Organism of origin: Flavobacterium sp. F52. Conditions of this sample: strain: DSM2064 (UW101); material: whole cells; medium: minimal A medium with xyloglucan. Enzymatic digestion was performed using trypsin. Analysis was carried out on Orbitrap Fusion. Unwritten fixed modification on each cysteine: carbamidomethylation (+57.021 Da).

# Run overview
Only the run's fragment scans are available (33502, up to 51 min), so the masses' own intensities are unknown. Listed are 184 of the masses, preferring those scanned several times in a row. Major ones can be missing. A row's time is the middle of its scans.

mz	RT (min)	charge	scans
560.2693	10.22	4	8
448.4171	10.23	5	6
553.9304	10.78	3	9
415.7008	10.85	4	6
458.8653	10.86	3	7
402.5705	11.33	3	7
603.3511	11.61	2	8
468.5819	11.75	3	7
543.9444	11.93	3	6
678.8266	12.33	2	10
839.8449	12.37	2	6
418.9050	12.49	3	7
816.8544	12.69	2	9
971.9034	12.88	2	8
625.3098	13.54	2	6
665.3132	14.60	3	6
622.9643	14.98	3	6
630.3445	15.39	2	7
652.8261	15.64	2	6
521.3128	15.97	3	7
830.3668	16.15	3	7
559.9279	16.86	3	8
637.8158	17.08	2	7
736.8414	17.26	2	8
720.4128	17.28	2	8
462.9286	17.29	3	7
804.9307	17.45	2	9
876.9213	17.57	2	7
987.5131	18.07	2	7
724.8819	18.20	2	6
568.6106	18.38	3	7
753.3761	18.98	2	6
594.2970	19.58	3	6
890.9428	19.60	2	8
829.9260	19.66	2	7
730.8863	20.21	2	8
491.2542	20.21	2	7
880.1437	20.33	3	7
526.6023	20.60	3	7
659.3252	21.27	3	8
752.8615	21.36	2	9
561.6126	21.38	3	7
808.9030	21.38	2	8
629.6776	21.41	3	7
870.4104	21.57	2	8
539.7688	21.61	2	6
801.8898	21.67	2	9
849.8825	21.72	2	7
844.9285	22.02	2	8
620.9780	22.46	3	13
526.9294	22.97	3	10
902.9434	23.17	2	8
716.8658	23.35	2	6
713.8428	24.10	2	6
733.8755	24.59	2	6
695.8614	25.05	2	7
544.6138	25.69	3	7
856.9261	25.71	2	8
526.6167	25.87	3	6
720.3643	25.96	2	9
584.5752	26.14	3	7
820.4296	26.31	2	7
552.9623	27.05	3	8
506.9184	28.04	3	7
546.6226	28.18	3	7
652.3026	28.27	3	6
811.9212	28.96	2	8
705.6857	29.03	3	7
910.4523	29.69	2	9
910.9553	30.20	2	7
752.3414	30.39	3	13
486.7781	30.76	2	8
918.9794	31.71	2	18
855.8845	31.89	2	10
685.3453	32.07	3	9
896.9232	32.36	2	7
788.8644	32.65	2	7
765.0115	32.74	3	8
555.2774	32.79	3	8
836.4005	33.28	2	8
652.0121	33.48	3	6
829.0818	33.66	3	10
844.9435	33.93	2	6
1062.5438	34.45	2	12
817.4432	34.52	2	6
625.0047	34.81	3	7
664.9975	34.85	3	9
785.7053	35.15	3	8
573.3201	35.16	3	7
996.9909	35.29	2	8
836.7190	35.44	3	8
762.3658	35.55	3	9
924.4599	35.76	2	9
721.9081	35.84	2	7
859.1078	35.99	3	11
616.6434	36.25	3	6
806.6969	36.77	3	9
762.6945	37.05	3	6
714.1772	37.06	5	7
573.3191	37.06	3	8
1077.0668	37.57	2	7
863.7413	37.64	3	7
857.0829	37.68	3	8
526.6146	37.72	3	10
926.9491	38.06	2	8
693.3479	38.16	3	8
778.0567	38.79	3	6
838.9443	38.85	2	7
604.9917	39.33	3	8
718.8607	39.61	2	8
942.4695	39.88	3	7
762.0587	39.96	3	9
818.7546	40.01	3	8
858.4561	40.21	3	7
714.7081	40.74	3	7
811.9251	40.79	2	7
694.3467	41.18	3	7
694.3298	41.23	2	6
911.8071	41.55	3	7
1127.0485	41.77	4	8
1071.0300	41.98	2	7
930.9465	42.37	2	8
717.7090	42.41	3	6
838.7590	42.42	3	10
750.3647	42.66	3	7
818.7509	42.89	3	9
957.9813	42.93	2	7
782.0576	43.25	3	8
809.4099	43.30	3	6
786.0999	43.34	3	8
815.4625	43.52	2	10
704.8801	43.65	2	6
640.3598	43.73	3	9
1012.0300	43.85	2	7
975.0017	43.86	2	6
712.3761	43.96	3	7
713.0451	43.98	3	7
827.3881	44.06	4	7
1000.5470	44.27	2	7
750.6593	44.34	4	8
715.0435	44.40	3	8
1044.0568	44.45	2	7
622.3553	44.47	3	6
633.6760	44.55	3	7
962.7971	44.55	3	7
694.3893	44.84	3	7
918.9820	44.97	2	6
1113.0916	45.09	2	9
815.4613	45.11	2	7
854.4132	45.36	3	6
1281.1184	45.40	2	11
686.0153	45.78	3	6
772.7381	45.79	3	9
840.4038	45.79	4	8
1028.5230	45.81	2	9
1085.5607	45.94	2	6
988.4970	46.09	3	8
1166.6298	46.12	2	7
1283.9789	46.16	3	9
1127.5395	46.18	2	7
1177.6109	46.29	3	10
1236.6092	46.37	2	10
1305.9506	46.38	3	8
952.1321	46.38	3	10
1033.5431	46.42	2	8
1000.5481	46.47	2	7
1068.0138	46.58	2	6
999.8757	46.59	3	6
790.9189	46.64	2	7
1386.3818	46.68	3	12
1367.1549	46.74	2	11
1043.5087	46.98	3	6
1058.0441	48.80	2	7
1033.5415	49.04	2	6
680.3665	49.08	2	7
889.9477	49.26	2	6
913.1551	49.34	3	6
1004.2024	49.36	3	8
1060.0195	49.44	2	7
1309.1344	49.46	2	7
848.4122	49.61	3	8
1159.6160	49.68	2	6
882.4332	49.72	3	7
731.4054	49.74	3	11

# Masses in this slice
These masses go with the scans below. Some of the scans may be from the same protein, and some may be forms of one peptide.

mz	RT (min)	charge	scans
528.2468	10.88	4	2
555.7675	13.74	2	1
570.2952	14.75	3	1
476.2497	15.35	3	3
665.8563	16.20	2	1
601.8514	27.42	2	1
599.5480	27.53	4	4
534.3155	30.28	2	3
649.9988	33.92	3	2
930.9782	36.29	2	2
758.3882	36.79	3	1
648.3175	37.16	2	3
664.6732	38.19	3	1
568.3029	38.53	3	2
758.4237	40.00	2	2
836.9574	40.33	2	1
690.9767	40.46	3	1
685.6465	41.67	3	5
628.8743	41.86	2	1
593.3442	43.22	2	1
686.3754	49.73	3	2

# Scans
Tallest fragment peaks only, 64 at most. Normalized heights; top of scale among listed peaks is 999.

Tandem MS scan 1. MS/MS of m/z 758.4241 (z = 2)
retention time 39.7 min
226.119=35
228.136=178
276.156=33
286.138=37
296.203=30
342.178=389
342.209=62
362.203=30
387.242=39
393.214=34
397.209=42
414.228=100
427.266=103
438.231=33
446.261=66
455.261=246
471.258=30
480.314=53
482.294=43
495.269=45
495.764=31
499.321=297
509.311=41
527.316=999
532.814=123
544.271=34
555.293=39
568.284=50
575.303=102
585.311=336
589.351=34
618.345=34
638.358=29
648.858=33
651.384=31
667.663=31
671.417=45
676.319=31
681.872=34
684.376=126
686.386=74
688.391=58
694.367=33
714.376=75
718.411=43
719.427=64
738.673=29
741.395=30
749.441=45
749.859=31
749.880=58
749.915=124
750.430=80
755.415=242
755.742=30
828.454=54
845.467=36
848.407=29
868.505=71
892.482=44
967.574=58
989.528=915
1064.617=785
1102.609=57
Top hit: KDGLIPGFIEGIEK - confident
Source protein: peptidylprolyl isomerase (EH230_02830, A0A437U8G8, Flavobacterium columnare)
Fragment ions: y2 = 276.156 | y4 = 446.261 | y5 = 575.303 | y6 = 688.391 | y8 = 892.482 | y9 = 989.528 | y9^2 = 495.269 | y10 = 1102.609 | y13^2 = 694.367 | b4 = 414.228 | b5 = 527.316 | b8 = 828.454 | y8-NH3^2 = 438.231 | b2-H2O = 226.119 | b4-NH3 = 397.209 | b5-H2O = 509.311 | b11-H2O^2 = 555.293 | a5 = 499.321 | parent-NH3^2 = 749.915 | internal DGL = 286.138

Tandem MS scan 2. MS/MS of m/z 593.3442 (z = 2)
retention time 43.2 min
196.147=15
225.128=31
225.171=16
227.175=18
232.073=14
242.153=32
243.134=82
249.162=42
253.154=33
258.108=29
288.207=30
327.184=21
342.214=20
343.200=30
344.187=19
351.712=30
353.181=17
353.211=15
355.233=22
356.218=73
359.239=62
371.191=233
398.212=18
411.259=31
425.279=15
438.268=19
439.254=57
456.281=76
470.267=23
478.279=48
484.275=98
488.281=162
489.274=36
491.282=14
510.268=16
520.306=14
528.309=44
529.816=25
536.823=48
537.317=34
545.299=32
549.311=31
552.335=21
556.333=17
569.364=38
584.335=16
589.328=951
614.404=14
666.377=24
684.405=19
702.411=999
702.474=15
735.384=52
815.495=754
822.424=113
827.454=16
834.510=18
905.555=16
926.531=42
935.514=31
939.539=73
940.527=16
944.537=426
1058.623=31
Top hit: GALELITEALR - probable; or GALELLTEALR - unlikely
The I/L forms fit the peaks equally well.
Source protein: Oxidoreductase (BB050_03022, A0AAC9D172, Flavobacterium anhuiense)
Fragment ions, taking the likeliest candidate: y3 = 359.239 | y4 = 488.281 | y5 = 589.328 | y6 = 702.411 | y6^2 = 351.712 | y7 = 815.495 | y8 = 944.537 | b4 = 371.191 | b5 = 484.275 | b8 = 827.454 | y3-NH3 = 342.214 | y4-H2O = 470.267 | y6-H2O = 684.405 | y6-NH3^2 = 343.200 | y8-H2O = 926.531 | y9-H2O^2 = 520.306 | b4-H2O = 353.181 | a5 = 456.281 | parent-H2O^2 = 584.335 | internal LI = 227.175 | internal LE = 243.134 | internal LEL = 356.218

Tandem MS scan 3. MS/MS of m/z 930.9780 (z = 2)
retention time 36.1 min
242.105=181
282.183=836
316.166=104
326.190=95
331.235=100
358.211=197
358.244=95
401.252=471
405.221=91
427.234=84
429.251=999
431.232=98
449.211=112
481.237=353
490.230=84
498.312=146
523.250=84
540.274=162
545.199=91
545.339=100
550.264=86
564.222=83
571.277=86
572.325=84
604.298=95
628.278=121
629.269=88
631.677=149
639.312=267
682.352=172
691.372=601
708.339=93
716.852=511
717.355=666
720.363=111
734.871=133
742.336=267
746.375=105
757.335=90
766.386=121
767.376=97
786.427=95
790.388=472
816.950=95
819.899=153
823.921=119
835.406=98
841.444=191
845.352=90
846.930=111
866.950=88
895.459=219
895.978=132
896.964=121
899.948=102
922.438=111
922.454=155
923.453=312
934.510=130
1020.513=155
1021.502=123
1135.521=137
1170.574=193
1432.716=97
Top hit: unidentified

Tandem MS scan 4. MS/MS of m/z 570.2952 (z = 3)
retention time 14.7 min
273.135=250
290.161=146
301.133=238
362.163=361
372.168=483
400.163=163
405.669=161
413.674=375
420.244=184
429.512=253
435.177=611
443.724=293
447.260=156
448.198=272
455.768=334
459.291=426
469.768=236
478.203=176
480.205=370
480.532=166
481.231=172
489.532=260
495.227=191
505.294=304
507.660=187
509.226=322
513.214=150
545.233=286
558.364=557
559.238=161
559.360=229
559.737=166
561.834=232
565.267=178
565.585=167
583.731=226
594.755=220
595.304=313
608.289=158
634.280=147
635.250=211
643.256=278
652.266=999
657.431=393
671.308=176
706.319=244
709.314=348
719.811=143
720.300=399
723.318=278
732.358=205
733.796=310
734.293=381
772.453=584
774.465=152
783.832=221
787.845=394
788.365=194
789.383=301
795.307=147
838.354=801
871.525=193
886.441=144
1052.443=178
Top hit: KGYSESGEVDVVSKPK - probable
Fragment ions: y4 = 459.291 | y5 = 558.364 | y6 = 657.431 | y7 = 772.453 | y8 = 871.525 | b5 = 565.267 | b7 = 709.314 | b8 = 838.354 | b10 = 1052.443 | b6-H2O = 634.280

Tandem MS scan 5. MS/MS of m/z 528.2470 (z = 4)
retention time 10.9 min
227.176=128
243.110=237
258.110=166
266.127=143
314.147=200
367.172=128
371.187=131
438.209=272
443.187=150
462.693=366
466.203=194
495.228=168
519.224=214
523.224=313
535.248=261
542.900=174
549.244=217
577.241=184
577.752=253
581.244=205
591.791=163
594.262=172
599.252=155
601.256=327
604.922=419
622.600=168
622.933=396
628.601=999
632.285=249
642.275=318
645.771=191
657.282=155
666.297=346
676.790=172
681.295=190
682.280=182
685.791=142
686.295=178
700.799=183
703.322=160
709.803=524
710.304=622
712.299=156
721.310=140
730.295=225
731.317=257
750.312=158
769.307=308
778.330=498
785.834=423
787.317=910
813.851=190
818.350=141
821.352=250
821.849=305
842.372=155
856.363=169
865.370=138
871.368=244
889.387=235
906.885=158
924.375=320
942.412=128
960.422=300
Top hit: ILAADAHGAHGTAHGESAEASH - confident
Fragment ions: y2 = 243.110 | y3 = 314.147 | y4 = 443.187 | y6 = 601.256 | y7 = 730.295 | y8 = 787.317 | y9 = 924.375 | y9^2 = 462.693 | y12^2 = 577.241 | y13^2 = 645.771 | y14^2 = 681.295 | y15^2 = 709.803 | y16^2 = 778.330 | y16^3 = 519.224 | y17^2 = 813.851 | y17^3 = 542.900 | y18^2 = 871.368 | y18^3 = 581.244 | y19^2 = 906.885 | y19^3 = 604.922 | y20^2 = 942.412 | y20^3 = 628.601 | y21^3 = 666.297 | b2 = 227.176 | y7-H2O = 712.299 | y8-H2O = 769.307 | y15-H2O^2 = 700.799 | internal AAD = 258.110 | internal AHGT = 367.172 | y15^2 isotope = 710.304

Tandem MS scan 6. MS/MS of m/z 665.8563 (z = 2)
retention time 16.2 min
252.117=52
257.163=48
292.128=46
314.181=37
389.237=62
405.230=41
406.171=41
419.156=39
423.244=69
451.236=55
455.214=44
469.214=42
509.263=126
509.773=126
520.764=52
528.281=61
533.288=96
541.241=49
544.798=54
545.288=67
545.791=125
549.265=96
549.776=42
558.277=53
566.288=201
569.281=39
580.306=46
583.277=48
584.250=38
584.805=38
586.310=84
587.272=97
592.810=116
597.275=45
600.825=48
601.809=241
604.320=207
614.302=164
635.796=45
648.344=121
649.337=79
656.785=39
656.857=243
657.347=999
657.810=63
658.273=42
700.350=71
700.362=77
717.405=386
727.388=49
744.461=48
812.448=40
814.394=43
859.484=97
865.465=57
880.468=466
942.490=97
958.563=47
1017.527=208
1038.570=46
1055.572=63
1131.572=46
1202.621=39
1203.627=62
Top hit: KDEVDLNKIEK - probable
Source protein: Cell division protein FtsQ (BB050_00804, A0A444W1G0, Flavobacterium anhuiense)
Fragment ions: y3 = 389.237 | y6 = 744.461 | y7 = 859.484 | y8 = 958.563 | y10 = 1202.621 | y10^2 = 601.809 | b5 = 587.272 | b6 = 700.350 | b7 = 814.394 | b8 = 942.490 | b9 = 1055.572 | b9^2 = 528.281 | b10^2 = 592.810 | b4-NH3 = 455.214 | parent-H2O^2 = 656.857 | parent-NH3^2 = 657.347
Another precursor seems to contribute: KANHYLAQMVR, charge 2, m/z 665.86; its peaks: b3 = 314.181 | y3 = 405.230 | y4 = 533.288 | y5 = 604.320 | b5 = 614.302 | y6 = 717.405 | b6 = 727.388 | y7 = 880.468 | y8 = 1017.527 | y9 = 1131.572

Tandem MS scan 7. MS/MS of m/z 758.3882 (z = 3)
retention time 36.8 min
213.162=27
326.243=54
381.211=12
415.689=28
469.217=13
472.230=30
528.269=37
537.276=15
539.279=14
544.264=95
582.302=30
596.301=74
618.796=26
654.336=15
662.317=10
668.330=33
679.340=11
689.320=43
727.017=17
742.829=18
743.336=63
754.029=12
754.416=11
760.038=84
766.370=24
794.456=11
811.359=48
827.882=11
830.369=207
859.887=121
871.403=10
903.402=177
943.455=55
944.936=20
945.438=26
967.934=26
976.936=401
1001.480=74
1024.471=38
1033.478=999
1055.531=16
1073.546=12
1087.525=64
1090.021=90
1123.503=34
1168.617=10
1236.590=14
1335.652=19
Top hit: IQHYVLSMTIPNDEVDAVTK - possible
Source protein: SnoaL-like domain-containing protein (BB050_01286, A0AAC9CYB3, Flavobacterium anhuiense), if the peptide is right
Fragment ions: y7^2 = 381.211 | y10 = 1087.525 | y10^2 = 544.264 | b6 = 754.416 | b9 = 1073.546 | b9^2 = 537.276 | b9-H2O = 1055.531 | b9-H2O^2 = 528.269 | b10-H2O = 1168.617

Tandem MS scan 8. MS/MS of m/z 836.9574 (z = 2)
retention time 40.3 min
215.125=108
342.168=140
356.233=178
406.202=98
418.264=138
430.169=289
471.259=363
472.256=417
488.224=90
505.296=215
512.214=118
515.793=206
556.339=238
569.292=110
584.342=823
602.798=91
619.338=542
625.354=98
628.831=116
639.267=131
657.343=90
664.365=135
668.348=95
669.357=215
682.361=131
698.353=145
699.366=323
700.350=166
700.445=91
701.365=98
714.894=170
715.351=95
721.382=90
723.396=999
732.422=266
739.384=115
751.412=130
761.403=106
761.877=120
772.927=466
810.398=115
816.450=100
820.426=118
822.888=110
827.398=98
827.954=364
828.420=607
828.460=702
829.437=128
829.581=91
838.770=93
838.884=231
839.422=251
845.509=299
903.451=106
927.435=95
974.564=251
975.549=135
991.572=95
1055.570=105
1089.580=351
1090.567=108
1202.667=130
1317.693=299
Top hit: GAVKDIDEILNSVTAK - confident
Fragment ions: y4 = 418.264 | y5 = 505.296 | y6 = 619.338 | y7 = 732.422 | y8 = 845.509 | y9 = 974.564 | y10 = 1089.580 | y11 = 1202.667 | y12 = 1317.693 | y13^2 = 723.396 | y14^2 = 772.927 | b4 = 356.233 | b5 = 471.259 | b6 = 584.342 | b7 = 699.366 | b8 = 828.420 | y13-NH3^2 = 714.894 | b8-H2O = 810.398 | b8-NH3^2 = 406.202 | b13-NH3^2 = 669.357 | parent-H2O^2 = 827.954 | parent-NH3^2 = 828.460

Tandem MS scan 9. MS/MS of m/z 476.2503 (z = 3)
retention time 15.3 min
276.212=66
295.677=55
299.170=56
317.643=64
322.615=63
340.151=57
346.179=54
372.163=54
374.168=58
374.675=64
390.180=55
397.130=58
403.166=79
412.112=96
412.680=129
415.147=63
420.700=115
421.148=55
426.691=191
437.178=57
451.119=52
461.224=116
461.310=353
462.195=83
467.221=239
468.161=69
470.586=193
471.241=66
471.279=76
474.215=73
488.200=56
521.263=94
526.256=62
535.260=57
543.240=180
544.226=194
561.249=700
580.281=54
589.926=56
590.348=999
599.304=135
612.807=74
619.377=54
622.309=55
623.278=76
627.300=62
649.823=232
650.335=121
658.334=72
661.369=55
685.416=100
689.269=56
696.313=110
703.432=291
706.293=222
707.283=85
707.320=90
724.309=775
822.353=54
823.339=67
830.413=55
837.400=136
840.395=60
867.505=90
Top hit: KTDESYLESVKK - confident
Fragment ions: y4 = 461.310 | y5 = 590.348 | y5^2 = 295.677 | y6 = 703.432 | y10^2 = 599.304 | y11^2 = 649.823 | b4 = 474.215 | b5 = 561.249 | b6 = 724.309 | b7 = 837.400 | y6-H2O = 685.416 | b5-H2O = 543.240 | b5-NH3 = 544.226 | b6-H2O = 706.293 | b6-NH3 = 707.283 | a6 = 696.313

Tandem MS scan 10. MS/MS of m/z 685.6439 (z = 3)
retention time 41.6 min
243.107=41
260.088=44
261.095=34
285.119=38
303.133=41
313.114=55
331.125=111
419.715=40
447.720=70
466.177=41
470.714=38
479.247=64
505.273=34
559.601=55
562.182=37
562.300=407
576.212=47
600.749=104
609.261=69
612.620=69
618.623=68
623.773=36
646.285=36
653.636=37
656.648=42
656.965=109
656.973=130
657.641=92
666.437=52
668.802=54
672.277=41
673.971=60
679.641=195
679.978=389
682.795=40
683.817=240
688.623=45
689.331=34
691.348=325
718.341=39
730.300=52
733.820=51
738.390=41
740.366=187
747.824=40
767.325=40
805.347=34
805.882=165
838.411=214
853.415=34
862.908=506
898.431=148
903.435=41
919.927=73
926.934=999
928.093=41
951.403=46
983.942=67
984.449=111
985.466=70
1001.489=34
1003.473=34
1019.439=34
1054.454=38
Top hit: SDGANMLHLDYFEGLMNK - confident
Source protein: 3-deoxy-8-phosphooctulonate synthase (kdsA, A0AAC9GKH1, Flavobacterium anhuiense)
Fragment ions: y4 = 505.273 | y5 = 562.300 | y6 = 691.348 | y7 = 838.411 | y7^2 = 419.715 | y8 = 1001.489 | y11^2 = 683.817 | y12^2 = 740.366 | y13^2 = 805.882 | y14^2 = 862.908 | y15^2 = 898.431 | y16^2 = 926.934 | y17^2 = 984.449 | b3 = 260.088 | b4 = 331.125 | b6 = 576.212 | b10 = 1054.454 | b11^2 = 609.261 | b12^2 = 682.795 | b4-H2O = 313.114 | b7-NH3 = 672.277 | b11-NH3^2 = 600.749 | b14-NH3^2 = 767.325 | parent-H2O^3 = 679.641 | parent-NH3^3 = 679.978 | internal GAN = 243.107

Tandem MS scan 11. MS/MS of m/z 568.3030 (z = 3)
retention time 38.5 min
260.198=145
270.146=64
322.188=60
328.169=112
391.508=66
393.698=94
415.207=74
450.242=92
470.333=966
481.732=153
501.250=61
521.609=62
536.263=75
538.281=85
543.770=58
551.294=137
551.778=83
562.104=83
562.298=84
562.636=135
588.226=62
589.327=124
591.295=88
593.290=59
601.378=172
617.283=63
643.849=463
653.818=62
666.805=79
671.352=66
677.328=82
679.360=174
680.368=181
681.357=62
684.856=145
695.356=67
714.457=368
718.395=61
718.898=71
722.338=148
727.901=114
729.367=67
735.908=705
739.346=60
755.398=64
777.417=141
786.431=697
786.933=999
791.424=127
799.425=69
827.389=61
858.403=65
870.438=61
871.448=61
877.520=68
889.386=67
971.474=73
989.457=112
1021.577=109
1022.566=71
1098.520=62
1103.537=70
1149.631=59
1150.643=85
Top hit: MTLAHQGSYLMPLLK - confident
Fragment ions: y2 = 260.198 | y4 = 470.333 | y5 = 601.378 | y6 = 714.457 | y7 = 877.520 | y9 = 1021.577 | y10 = 1149.631 | y11^2 = 643.849 | y12^2 = 679.360 | y13^2 = 735.908 | y14^2 = 786.431 | b7 = 739.346 | b9 = 989.457 | b10^2 = 551.778 | b11^2 = 617.283 | y14-H2O^2 = 777.417 | b3-H2O = 328.169 | b5-H2O = 536.263 | b7-NH3 = 722.338 | parent-H2O^3 = 562.298 | parent-NH3^3 = 562.636 | internal LAH = 322.188 | internal LAHQ = 450.242 | y14^2 isotope = 786.933

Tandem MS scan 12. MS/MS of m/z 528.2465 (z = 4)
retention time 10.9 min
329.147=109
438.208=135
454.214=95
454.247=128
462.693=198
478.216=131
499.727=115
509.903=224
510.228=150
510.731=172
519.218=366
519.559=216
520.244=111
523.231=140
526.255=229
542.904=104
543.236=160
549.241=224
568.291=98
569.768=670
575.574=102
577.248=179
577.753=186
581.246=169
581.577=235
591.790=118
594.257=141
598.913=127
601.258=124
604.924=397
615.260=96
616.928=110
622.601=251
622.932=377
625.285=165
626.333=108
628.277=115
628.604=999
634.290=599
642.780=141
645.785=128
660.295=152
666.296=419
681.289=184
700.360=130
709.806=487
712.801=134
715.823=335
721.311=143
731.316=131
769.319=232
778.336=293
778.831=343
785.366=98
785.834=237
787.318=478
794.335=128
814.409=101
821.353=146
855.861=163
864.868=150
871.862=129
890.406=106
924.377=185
Same precursor as scan 5 and at about the same time. The peaks in common include that scan's y15^2, y16^2, y16^3, y17^3, y18^3, y19^3, y20^3 and y21^3.
Top hit: ILAADAHGAHGTAHGESAEASH - confident
Fragment ions: y6 = 601.258 | y8 = 787.318 | y9 = 924.377 | y9^2 = 462.693 | y12^2 = 577.248 | y14^2 = 681.289 | y15^2 = 709.806 | y16^2 = 778.336 | y16^3 = 519.218 | y17^3 = 542.904 | y18^3 = 581.246 | y19^3 = 604.924 | y20^3 = 628.604 | y21^3 = 666.296 | y8-H2O = 769.319 | internal AADA = 329.147 | y17^3 isotope = 543.236 | y12^2 isotope = 577.753 | y18^3 isotope = 581.577 | y16^2 isotope = 778.831

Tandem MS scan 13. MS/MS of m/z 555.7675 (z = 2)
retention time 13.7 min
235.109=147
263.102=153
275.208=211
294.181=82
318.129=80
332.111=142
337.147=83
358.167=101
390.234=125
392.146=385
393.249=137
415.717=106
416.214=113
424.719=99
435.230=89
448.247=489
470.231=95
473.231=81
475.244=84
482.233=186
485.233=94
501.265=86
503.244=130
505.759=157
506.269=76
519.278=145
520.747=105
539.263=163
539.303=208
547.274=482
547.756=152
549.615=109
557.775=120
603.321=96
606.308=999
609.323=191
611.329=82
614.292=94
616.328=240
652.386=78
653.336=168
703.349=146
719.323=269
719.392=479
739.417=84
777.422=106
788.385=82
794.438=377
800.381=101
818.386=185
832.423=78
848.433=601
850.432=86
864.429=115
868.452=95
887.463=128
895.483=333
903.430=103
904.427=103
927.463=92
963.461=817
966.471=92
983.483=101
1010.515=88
Top hit: FDELSEDKK - confident
Fragment ions: y2 = 275.208 | y3 = 390.234 | y4 = 519.278 | y5 = 606.308 | y6 = 719.392 | y7 = 848.433 | y7^2 = 424.719 | y8 = 963.461 | y8^2 = 482.233 | b2 = 263.102 | b3 = 392.146 | y4-H2O = 501.265 | y7-H2O^2 = 415.717 | y8-H2O^2 = 473.231 | a2 = 235.109 | internal SED = 332.111
Another precursor seems to contribute: TDTGKTDVFK, charge 2, m/z 556.28; its peaks: y2 = 294.181 | b3 = 318.129 | y3 = 393.249 | b5 = 503.244 | y5 = 609.323 | b7 = 719.323 | y7 = 794.438 | b8 = 818.386 | y8 = 895.483 | y9 = 1010.515

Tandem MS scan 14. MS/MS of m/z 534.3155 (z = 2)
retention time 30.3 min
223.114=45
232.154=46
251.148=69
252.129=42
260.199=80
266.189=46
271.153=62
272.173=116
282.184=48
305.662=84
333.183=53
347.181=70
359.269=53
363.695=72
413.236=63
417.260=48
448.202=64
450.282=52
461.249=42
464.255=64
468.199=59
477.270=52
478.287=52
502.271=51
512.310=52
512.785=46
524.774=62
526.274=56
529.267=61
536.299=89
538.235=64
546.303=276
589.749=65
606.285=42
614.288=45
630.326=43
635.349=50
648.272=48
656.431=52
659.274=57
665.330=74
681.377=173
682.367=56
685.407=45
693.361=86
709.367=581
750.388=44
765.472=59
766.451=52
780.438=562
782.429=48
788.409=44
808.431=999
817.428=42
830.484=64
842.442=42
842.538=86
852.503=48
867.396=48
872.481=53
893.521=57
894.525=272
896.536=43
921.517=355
Top hit: FRLEYVIK - probable
Fragment ions: y2 = 260.199 | y3 = 359.269 | b3 = 417.260 | b4 = 546.303 | b5 = 709.367 | b6 = 808.431 | b7 = 921.517 | a6 = 780.438 | a7 = 893.521

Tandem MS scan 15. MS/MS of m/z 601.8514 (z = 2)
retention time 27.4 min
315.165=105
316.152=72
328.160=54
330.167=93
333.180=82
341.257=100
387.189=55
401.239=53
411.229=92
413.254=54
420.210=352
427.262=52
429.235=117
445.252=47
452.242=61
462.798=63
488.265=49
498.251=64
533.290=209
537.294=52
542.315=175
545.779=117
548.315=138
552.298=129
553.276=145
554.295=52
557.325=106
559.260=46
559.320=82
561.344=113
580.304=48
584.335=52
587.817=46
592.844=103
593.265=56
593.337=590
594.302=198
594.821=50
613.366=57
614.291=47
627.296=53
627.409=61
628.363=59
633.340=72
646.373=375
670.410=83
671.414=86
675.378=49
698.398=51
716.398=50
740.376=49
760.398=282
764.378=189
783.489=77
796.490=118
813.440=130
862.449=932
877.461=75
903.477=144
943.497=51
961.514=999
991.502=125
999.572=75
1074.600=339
Top hit: KLVTDLLSEGK - likely; or KIVTDLLSEGK - unlikely
The I/L forms fit the peaks equally well.
Source protein: a variant or close relative of Thioredoxin (BB050_01948, A0AAC9CZI5, Flavobacterium anhuiense)
Fragment ions, taking the likeliest candidate: y3 = 333.180 | y4 = 420.210 | y5 = 533.290 | y6 = 646.373 | y8 = 862.449 | y9 = 961.514 | y10 = 1074.600 | b3 = 341.257 | b5 = 557.325 | b6 = 670.410 | b7 = 783.489 | b9 = 999.572 | y3-H2O = 315.165 | y3-NH3 = 316.152 | y6-H2O = 628.363 | y9-H2O = 943.497 | parent-H2O^2 = 592.844 | parent-NH3^2 = 593.337 | internal TDL = 330.167 | internal LVTD = 429.235

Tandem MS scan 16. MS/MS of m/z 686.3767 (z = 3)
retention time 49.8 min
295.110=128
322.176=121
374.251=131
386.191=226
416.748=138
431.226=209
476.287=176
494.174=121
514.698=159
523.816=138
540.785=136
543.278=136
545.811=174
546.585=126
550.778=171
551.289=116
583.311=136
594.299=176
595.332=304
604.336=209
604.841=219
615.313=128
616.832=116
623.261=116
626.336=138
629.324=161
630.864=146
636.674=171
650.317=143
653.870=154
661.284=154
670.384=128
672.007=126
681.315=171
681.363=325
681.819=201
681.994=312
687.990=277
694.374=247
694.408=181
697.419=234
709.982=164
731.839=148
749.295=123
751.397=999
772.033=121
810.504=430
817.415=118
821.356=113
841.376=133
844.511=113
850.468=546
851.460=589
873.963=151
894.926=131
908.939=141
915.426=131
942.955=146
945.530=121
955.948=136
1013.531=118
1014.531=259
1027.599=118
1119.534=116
Top hit: VKEGAVLIFSYVGFASIEK - probable
Fragment ions: y6 = 694.374 | y7 = 751.397 | y8 = 850.468 | y9 = 1013.531 | y10^2 = 550.778 | b7 = 697.419 | b8 = 810.504 | b11^2 = 604.336 | b12^2 = 653.870 | y11-H2O^2 = 615.313 | b11-H2O^2 = 595.332 | b11^2 isotope = 604.841

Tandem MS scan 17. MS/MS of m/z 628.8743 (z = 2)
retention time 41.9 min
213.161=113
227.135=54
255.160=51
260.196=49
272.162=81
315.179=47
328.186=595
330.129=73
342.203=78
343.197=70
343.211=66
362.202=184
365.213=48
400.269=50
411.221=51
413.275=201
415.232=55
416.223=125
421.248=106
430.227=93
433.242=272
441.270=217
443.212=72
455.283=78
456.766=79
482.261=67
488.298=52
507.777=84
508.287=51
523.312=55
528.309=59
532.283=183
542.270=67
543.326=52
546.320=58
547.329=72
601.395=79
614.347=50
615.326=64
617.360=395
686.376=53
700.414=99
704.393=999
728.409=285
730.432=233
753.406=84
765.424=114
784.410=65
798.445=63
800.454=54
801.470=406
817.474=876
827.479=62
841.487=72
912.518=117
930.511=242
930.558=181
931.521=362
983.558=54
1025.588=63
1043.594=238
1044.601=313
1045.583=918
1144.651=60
Top hit: VLLEAEILDLK as its M+1 isotope - probable
Source protein: Translation initiation factor IF-2 (infB, A0A444VUC0, Flavobacterium anhuiense)
Fragment ions: y2 = 260.196 | y5 = 601.395 | y6 = 730.432 | y7 = 801.470 | y8 = 930.511 | y9 = 1043.594 | b2 = 213.161 | b4 = 455.283 | y9-H2O = 1025.588 | y8 isotope = 931.521 | y9 isotope = 1044.601
Another precursor seems to contribute: LVDLLSAIASQK, charge 2, m/z 629.38; its peaks: b3 = 328.186 | y3 = 362.202 | y4 = 433.242 | b4 = 441.270 | y5 = 546.320 | y6 = 617.360 | y7 = 704.393 | y8 = 817.474 | y9 = 930.558 | y10 = 1045.583 | y11 = 1144.651

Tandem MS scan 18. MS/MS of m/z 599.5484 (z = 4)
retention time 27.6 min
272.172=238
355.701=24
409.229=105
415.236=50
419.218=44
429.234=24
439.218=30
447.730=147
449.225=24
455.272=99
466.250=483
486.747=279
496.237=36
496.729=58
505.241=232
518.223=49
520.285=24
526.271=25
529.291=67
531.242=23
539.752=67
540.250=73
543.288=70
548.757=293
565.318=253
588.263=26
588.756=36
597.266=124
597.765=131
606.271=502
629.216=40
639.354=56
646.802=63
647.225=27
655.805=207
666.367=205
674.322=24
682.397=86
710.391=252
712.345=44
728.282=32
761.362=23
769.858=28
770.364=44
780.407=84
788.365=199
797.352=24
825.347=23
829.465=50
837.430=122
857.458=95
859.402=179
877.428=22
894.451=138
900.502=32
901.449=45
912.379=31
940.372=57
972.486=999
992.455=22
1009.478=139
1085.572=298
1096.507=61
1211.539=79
Top hit: LANRPSAFDLVDSNGGNTVGHPR as its M+1 isotope - probable
Fragment ions: y2 = 272.172 | y3 = 409.229 | y4 = 466.250 | y5 = 565.318 | y6 = 666.367 | y7 = 780.407 | y8 = 837.430 | y8^2 = 419.218 | y9 = 894.451 | y9^2 = 447.730 | b4 = 455.272 | b6 = 639.354 | b7 = 710.391 | b7^2 = 355.701 | b8 = 857.458 | b8^2 = 429.234 | b9 = 972.486 | b9^2 = 486.747 | b10 = 1085.572 | b10^2 = 543.288 | y4-NH3 = 449.225 | y9-NH3 = 877.428 | y9-NH3^2 = 439.218 | y10-NH3^2 = 496.237 | y11-NH3^2 = 539.752 | y12-NH3^2 = 597.266 | y13-NH3^2 = 646.802 | a7 = 682.397 | a8 = 829.465 | internal PSAFD = 518.223 | y11-NH3^2 isotope = 540.250 | y12-NH3^2 isotope = 597.765

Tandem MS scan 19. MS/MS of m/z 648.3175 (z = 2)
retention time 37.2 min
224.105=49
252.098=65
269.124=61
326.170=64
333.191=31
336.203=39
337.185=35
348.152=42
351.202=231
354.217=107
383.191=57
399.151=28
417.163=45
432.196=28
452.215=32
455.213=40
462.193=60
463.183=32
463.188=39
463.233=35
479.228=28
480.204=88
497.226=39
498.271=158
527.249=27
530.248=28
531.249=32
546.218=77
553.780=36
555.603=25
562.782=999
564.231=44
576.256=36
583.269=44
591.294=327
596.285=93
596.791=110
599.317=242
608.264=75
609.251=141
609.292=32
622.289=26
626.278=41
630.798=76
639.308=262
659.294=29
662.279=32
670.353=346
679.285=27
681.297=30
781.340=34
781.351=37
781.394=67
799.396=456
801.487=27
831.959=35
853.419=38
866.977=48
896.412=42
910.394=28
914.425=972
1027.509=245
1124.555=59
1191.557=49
Top hit: NGPLDEATFFGK - confident
Fragment ions: y3 = 351.202 | y4 = 498.271 | y5 = 599.317 | y6 = 670.353 | y7 = 799.396 | y8 = 914.425 | y9 = 1027.509 | y10 = 1124.555 | y10^2 = 562.782 | y11^2 = 591.294 | b3 = 269.124 | b6 = 626.278 | y3-H2O = 333.191 | y8-H2O = 896.412 | y10-H2O^2 = 553.780 | b3-NH3 = 252.098 | b5-H2O = 479.228 | b5-NH3 = 480.204 | b6-H2O = 608.264 | b6-NH3 = 609.251 | b8-NH3 = 781.340 | parent-H2O^2 = 639.308 | internal PLD = 326.170 | internal GPLD = 383.191 | internal DEAT = 417.163 | internal PLDE = 455.213

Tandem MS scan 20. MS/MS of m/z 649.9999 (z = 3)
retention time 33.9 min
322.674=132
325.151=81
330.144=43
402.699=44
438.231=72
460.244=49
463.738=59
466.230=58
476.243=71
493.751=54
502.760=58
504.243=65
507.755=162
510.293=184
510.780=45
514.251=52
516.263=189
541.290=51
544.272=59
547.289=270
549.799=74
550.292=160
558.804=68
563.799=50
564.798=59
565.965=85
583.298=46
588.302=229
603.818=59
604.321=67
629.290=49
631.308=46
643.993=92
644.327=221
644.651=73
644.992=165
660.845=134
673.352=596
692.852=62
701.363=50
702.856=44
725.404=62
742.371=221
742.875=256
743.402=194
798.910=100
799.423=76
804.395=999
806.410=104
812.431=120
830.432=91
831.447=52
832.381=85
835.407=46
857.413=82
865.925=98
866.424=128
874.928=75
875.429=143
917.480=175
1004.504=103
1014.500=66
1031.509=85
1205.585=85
Top hit: AKPSYPVSNSLMYSIYK - confident
Fragment ions: y4 = 510.293 | y5 = 673.352 | y6 = 804.395 | y6^2 = 402.699 | y7 = 917.480 | y8 = 1004.504 | y8^2 = 502.760 | y10 = 1205.585 | y12^2 = 701.363 | y15^2 = 874.928 | b5 = 547.289 | b6^2 = 322.674 | b7 = 743.402 | b8 = 830.432 | b10 = 1031.509 | b10^2 = 516.263 | y8-H2O^2 = 493.751 | y12-NH3^2 = 692.852 | y15-H2O^2 = 865.925 | y15-NH3^2 = 866.424 | b7-H2O = 725.404 | b8-H2O = 812.431 | b9-H2O^2 = 463.738 | b10-NH3 = 1014.500 | b10-NH3^2 = 507.755 | b11-H2O^2 = 563.799 | parent-H2O^3 = 643.993 | parent-NH3^3 = 644.327 | internal PSYPV = 544.272 | internal PSYPVS = 631.308 | y15^2 isotope = 875.429

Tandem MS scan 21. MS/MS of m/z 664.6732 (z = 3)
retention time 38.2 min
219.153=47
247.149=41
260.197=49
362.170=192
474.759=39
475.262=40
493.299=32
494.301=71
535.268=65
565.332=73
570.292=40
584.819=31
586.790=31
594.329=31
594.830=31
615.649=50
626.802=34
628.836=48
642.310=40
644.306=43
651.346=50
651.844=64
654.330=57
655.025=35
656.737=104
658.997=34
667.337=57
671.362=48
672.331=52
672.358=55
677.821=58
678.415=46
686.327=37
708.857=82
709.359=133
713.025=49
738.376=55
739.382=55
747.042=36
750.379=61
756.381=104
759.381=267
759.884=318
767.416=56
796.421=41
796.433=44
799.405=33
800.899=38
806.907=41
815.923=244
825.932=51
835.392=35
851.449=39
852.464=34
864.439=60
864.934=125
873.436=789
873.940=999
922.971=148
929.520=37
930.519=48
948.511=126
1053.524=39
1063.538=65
Top hit: FVDLTDDEKNHLASFLK - confident
Fragment ions: y2 = 260.197 | y4 = 494.301 | y5 = 565.332 | y6 = 678.415 | y8 = 929.520 | y11^2 = 651.346 | y12^2 = 708.857 | y13^2 = 759.381 | y14^2 = 815.923 | y15^2 = 873.436 | y16^2 = 922.971 | y16^3 = 615.649 | b3 = 362.170 | y10-H2O^2 = 584.819 | y13-H2O^2 = 750.379 | y15-H2O^2 = 864.439 | parent-NH3^3 = 658.997 | y11^2 isotope = 651.844 | y12^2 isotope = 709.359 | y13^2 isotope = 759.884 | y15^2 isotope = 873.940
Another precursor seems to contribute: YTDPIADYLTR, charge 2, m/z 664.33; its peaks: y5 = 667.337 | y6 = 738.376 | y8 = 948.511 | y9 = 1063.538

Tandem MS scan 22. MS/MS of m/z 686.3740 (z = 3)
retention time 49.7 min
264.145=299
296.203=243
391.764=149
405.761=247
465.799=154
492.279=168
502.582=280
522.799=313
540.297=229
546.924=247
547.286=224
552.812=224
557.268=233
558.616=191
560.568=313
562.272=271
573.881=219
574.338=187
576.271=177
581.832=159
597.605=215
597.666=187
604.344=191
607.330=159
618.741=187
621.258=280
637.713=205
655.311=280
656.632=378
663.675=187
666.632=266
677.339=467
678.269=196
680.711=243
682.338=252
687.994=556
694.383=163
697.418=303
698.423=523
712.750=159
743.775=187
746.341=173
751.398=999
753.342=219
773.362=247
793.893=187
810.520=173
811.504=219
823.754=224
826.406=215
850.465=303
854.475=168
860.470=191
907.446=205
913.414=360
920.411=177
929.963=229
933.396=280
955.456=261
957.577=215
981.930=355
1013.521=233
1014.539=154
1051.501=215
The same precursor as scan 16 and at about the same time. Recurring here: that scan's b7, b8, b11^2, y6, y7, y8 and y9.
Top hit: VKEGAVLIFSYVGFASIEK - probable
Fragment ions: y6 = 694.383 | y7 = 751.398 | y8 = 850.465 | y9 = 1013.521 | b7 = 697.418 | b8 = 810.520 | b8^2 = 405.761 | b9 = 957.577 | b10^2 = 522.799 | b11^2 = 604.344 | y6-NH3 = 677.339 | parent-NH3^3 = 680.711

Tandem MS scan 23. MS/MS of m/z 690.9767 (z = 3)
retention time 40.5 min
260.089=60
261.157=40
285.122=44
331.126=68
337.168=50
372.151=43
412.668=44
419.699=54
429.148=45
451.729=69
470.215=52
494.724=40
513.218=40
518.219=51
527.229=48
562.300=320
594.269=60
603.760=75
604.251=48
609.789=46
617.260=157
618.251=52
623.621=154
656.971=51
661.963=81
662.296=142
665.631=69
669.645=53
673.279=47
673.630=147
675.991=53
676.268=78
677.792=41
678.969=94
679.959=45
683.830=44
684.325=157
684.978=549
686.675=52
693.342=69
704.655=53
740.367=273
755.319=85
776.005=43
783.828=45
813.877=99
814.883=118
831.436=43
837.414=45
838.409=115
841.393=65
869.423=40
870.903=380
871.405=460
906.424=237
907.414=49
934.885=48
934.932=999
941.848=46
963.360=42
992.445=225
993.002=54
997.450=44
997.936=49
Compared with scan 10, the neutral mass is about 16.00 Da heavier. Recurring here: scan 10's b3, b4, y5, y7, y11^2 and y12^2. Moved by the same mass, divided by the ion's charge: scan 10's b11^2 to 617.260, y13^2 to 813.877, y14^2 to 870.903, y15^2 to 906.424, y16^2 to 934.932.
Top hit: SDGANM(+15.99)LHLDYFEGLMNK - confident
Source protein: 3-deoxy-8-phosphooctulonate synthase (kdsA, A0AAC9GKH1, Flavobacterium anhuiense)
Fragment ions: y2 = 261.157 | y5 = 562.300 | y7 = 838.409 | y11^2 = 683.830 | y12^2 = 740.367 | y13^2 = 813.877 | y14^2 = 870.903 | y15^2 = 906.424 | y16^2 = 934.932 | y16^3 = 623.621 | y17^2 = 992.445 | y17^3 = 661.963 | b3 = 260.089 | b4 = 331.126 | b11^2 = 617.260 | b13^2 = 755.319 | b14^2 = 783.828 | y6-H2O^2 = 337.168 | b8-H2O^2 = 412.668 | parent-CH4SO^3 = 669.645 | parent-H2O^3 = 684.978 | y17^3 isotope = 662.296 | y14^2 isotope = 871.405

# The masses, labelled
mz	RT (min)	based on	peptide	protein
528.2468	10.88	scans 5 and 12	ILAADAHGAHGTAHGESAEASH	-
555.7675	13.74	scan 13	FDELSEDKK	-
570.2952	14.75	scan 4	KGYSESGEVDVVSKPK	-
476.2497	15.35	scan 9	KTDESYLESVKK	-
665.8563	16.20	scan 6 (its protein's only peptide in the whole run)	KDEVDLNKIEK	Cell division protein FtsQ (A0A444W1G0) (rests on one peptide)
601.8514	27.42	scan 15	KLVTDLLSEGK (I or L uncertain)	a variant or close relative of Thioredoxin (A0AAC9CZI5)
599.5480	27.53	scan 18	LANRPSAFDLVDSNGGNTVGHPR as its M+1 isotope	-
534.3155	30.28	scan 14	FRLEYVIK	-
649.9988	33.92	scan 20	AKPSYPVSNSLMYSIYK	-
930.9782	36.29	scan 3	unknown	-
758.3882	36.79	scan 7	IQHYVLSMTIPNDEVDAVTK (uncertain)	SnoaL-like domain-containing protein (A0AAC9CYB3), if the peptide is right
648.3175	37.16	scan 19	NGPLDEATFFGK	-
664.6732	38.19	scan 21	FVDLTDDEKNHLASFLK	-
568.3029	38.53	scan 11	MTLAHQGSYLMPLLK	-
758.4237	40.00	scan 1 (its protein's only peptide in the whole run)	KDGLIPGFIEGIEK	peptidylprolyl isomerase (A0A437U8G8) (rests on one peptide)
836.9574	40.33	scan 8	GAVKDIDEILNSVTAK	-
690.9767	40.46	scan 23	SDGANM(+15.99)LHLDYFEGLMNK	kdsA
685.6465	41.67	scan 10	SDGANMLHLDYFEGLMNK	kdsA
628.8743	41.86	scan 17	VLLEAEILDLK as its M+1 isotope	infB
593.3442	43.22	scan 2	GALELITEALR	Oxidoreductase (A0AAC9D172)
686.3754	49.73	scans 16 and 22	VKEGAVLIFSYVGFASIEK	-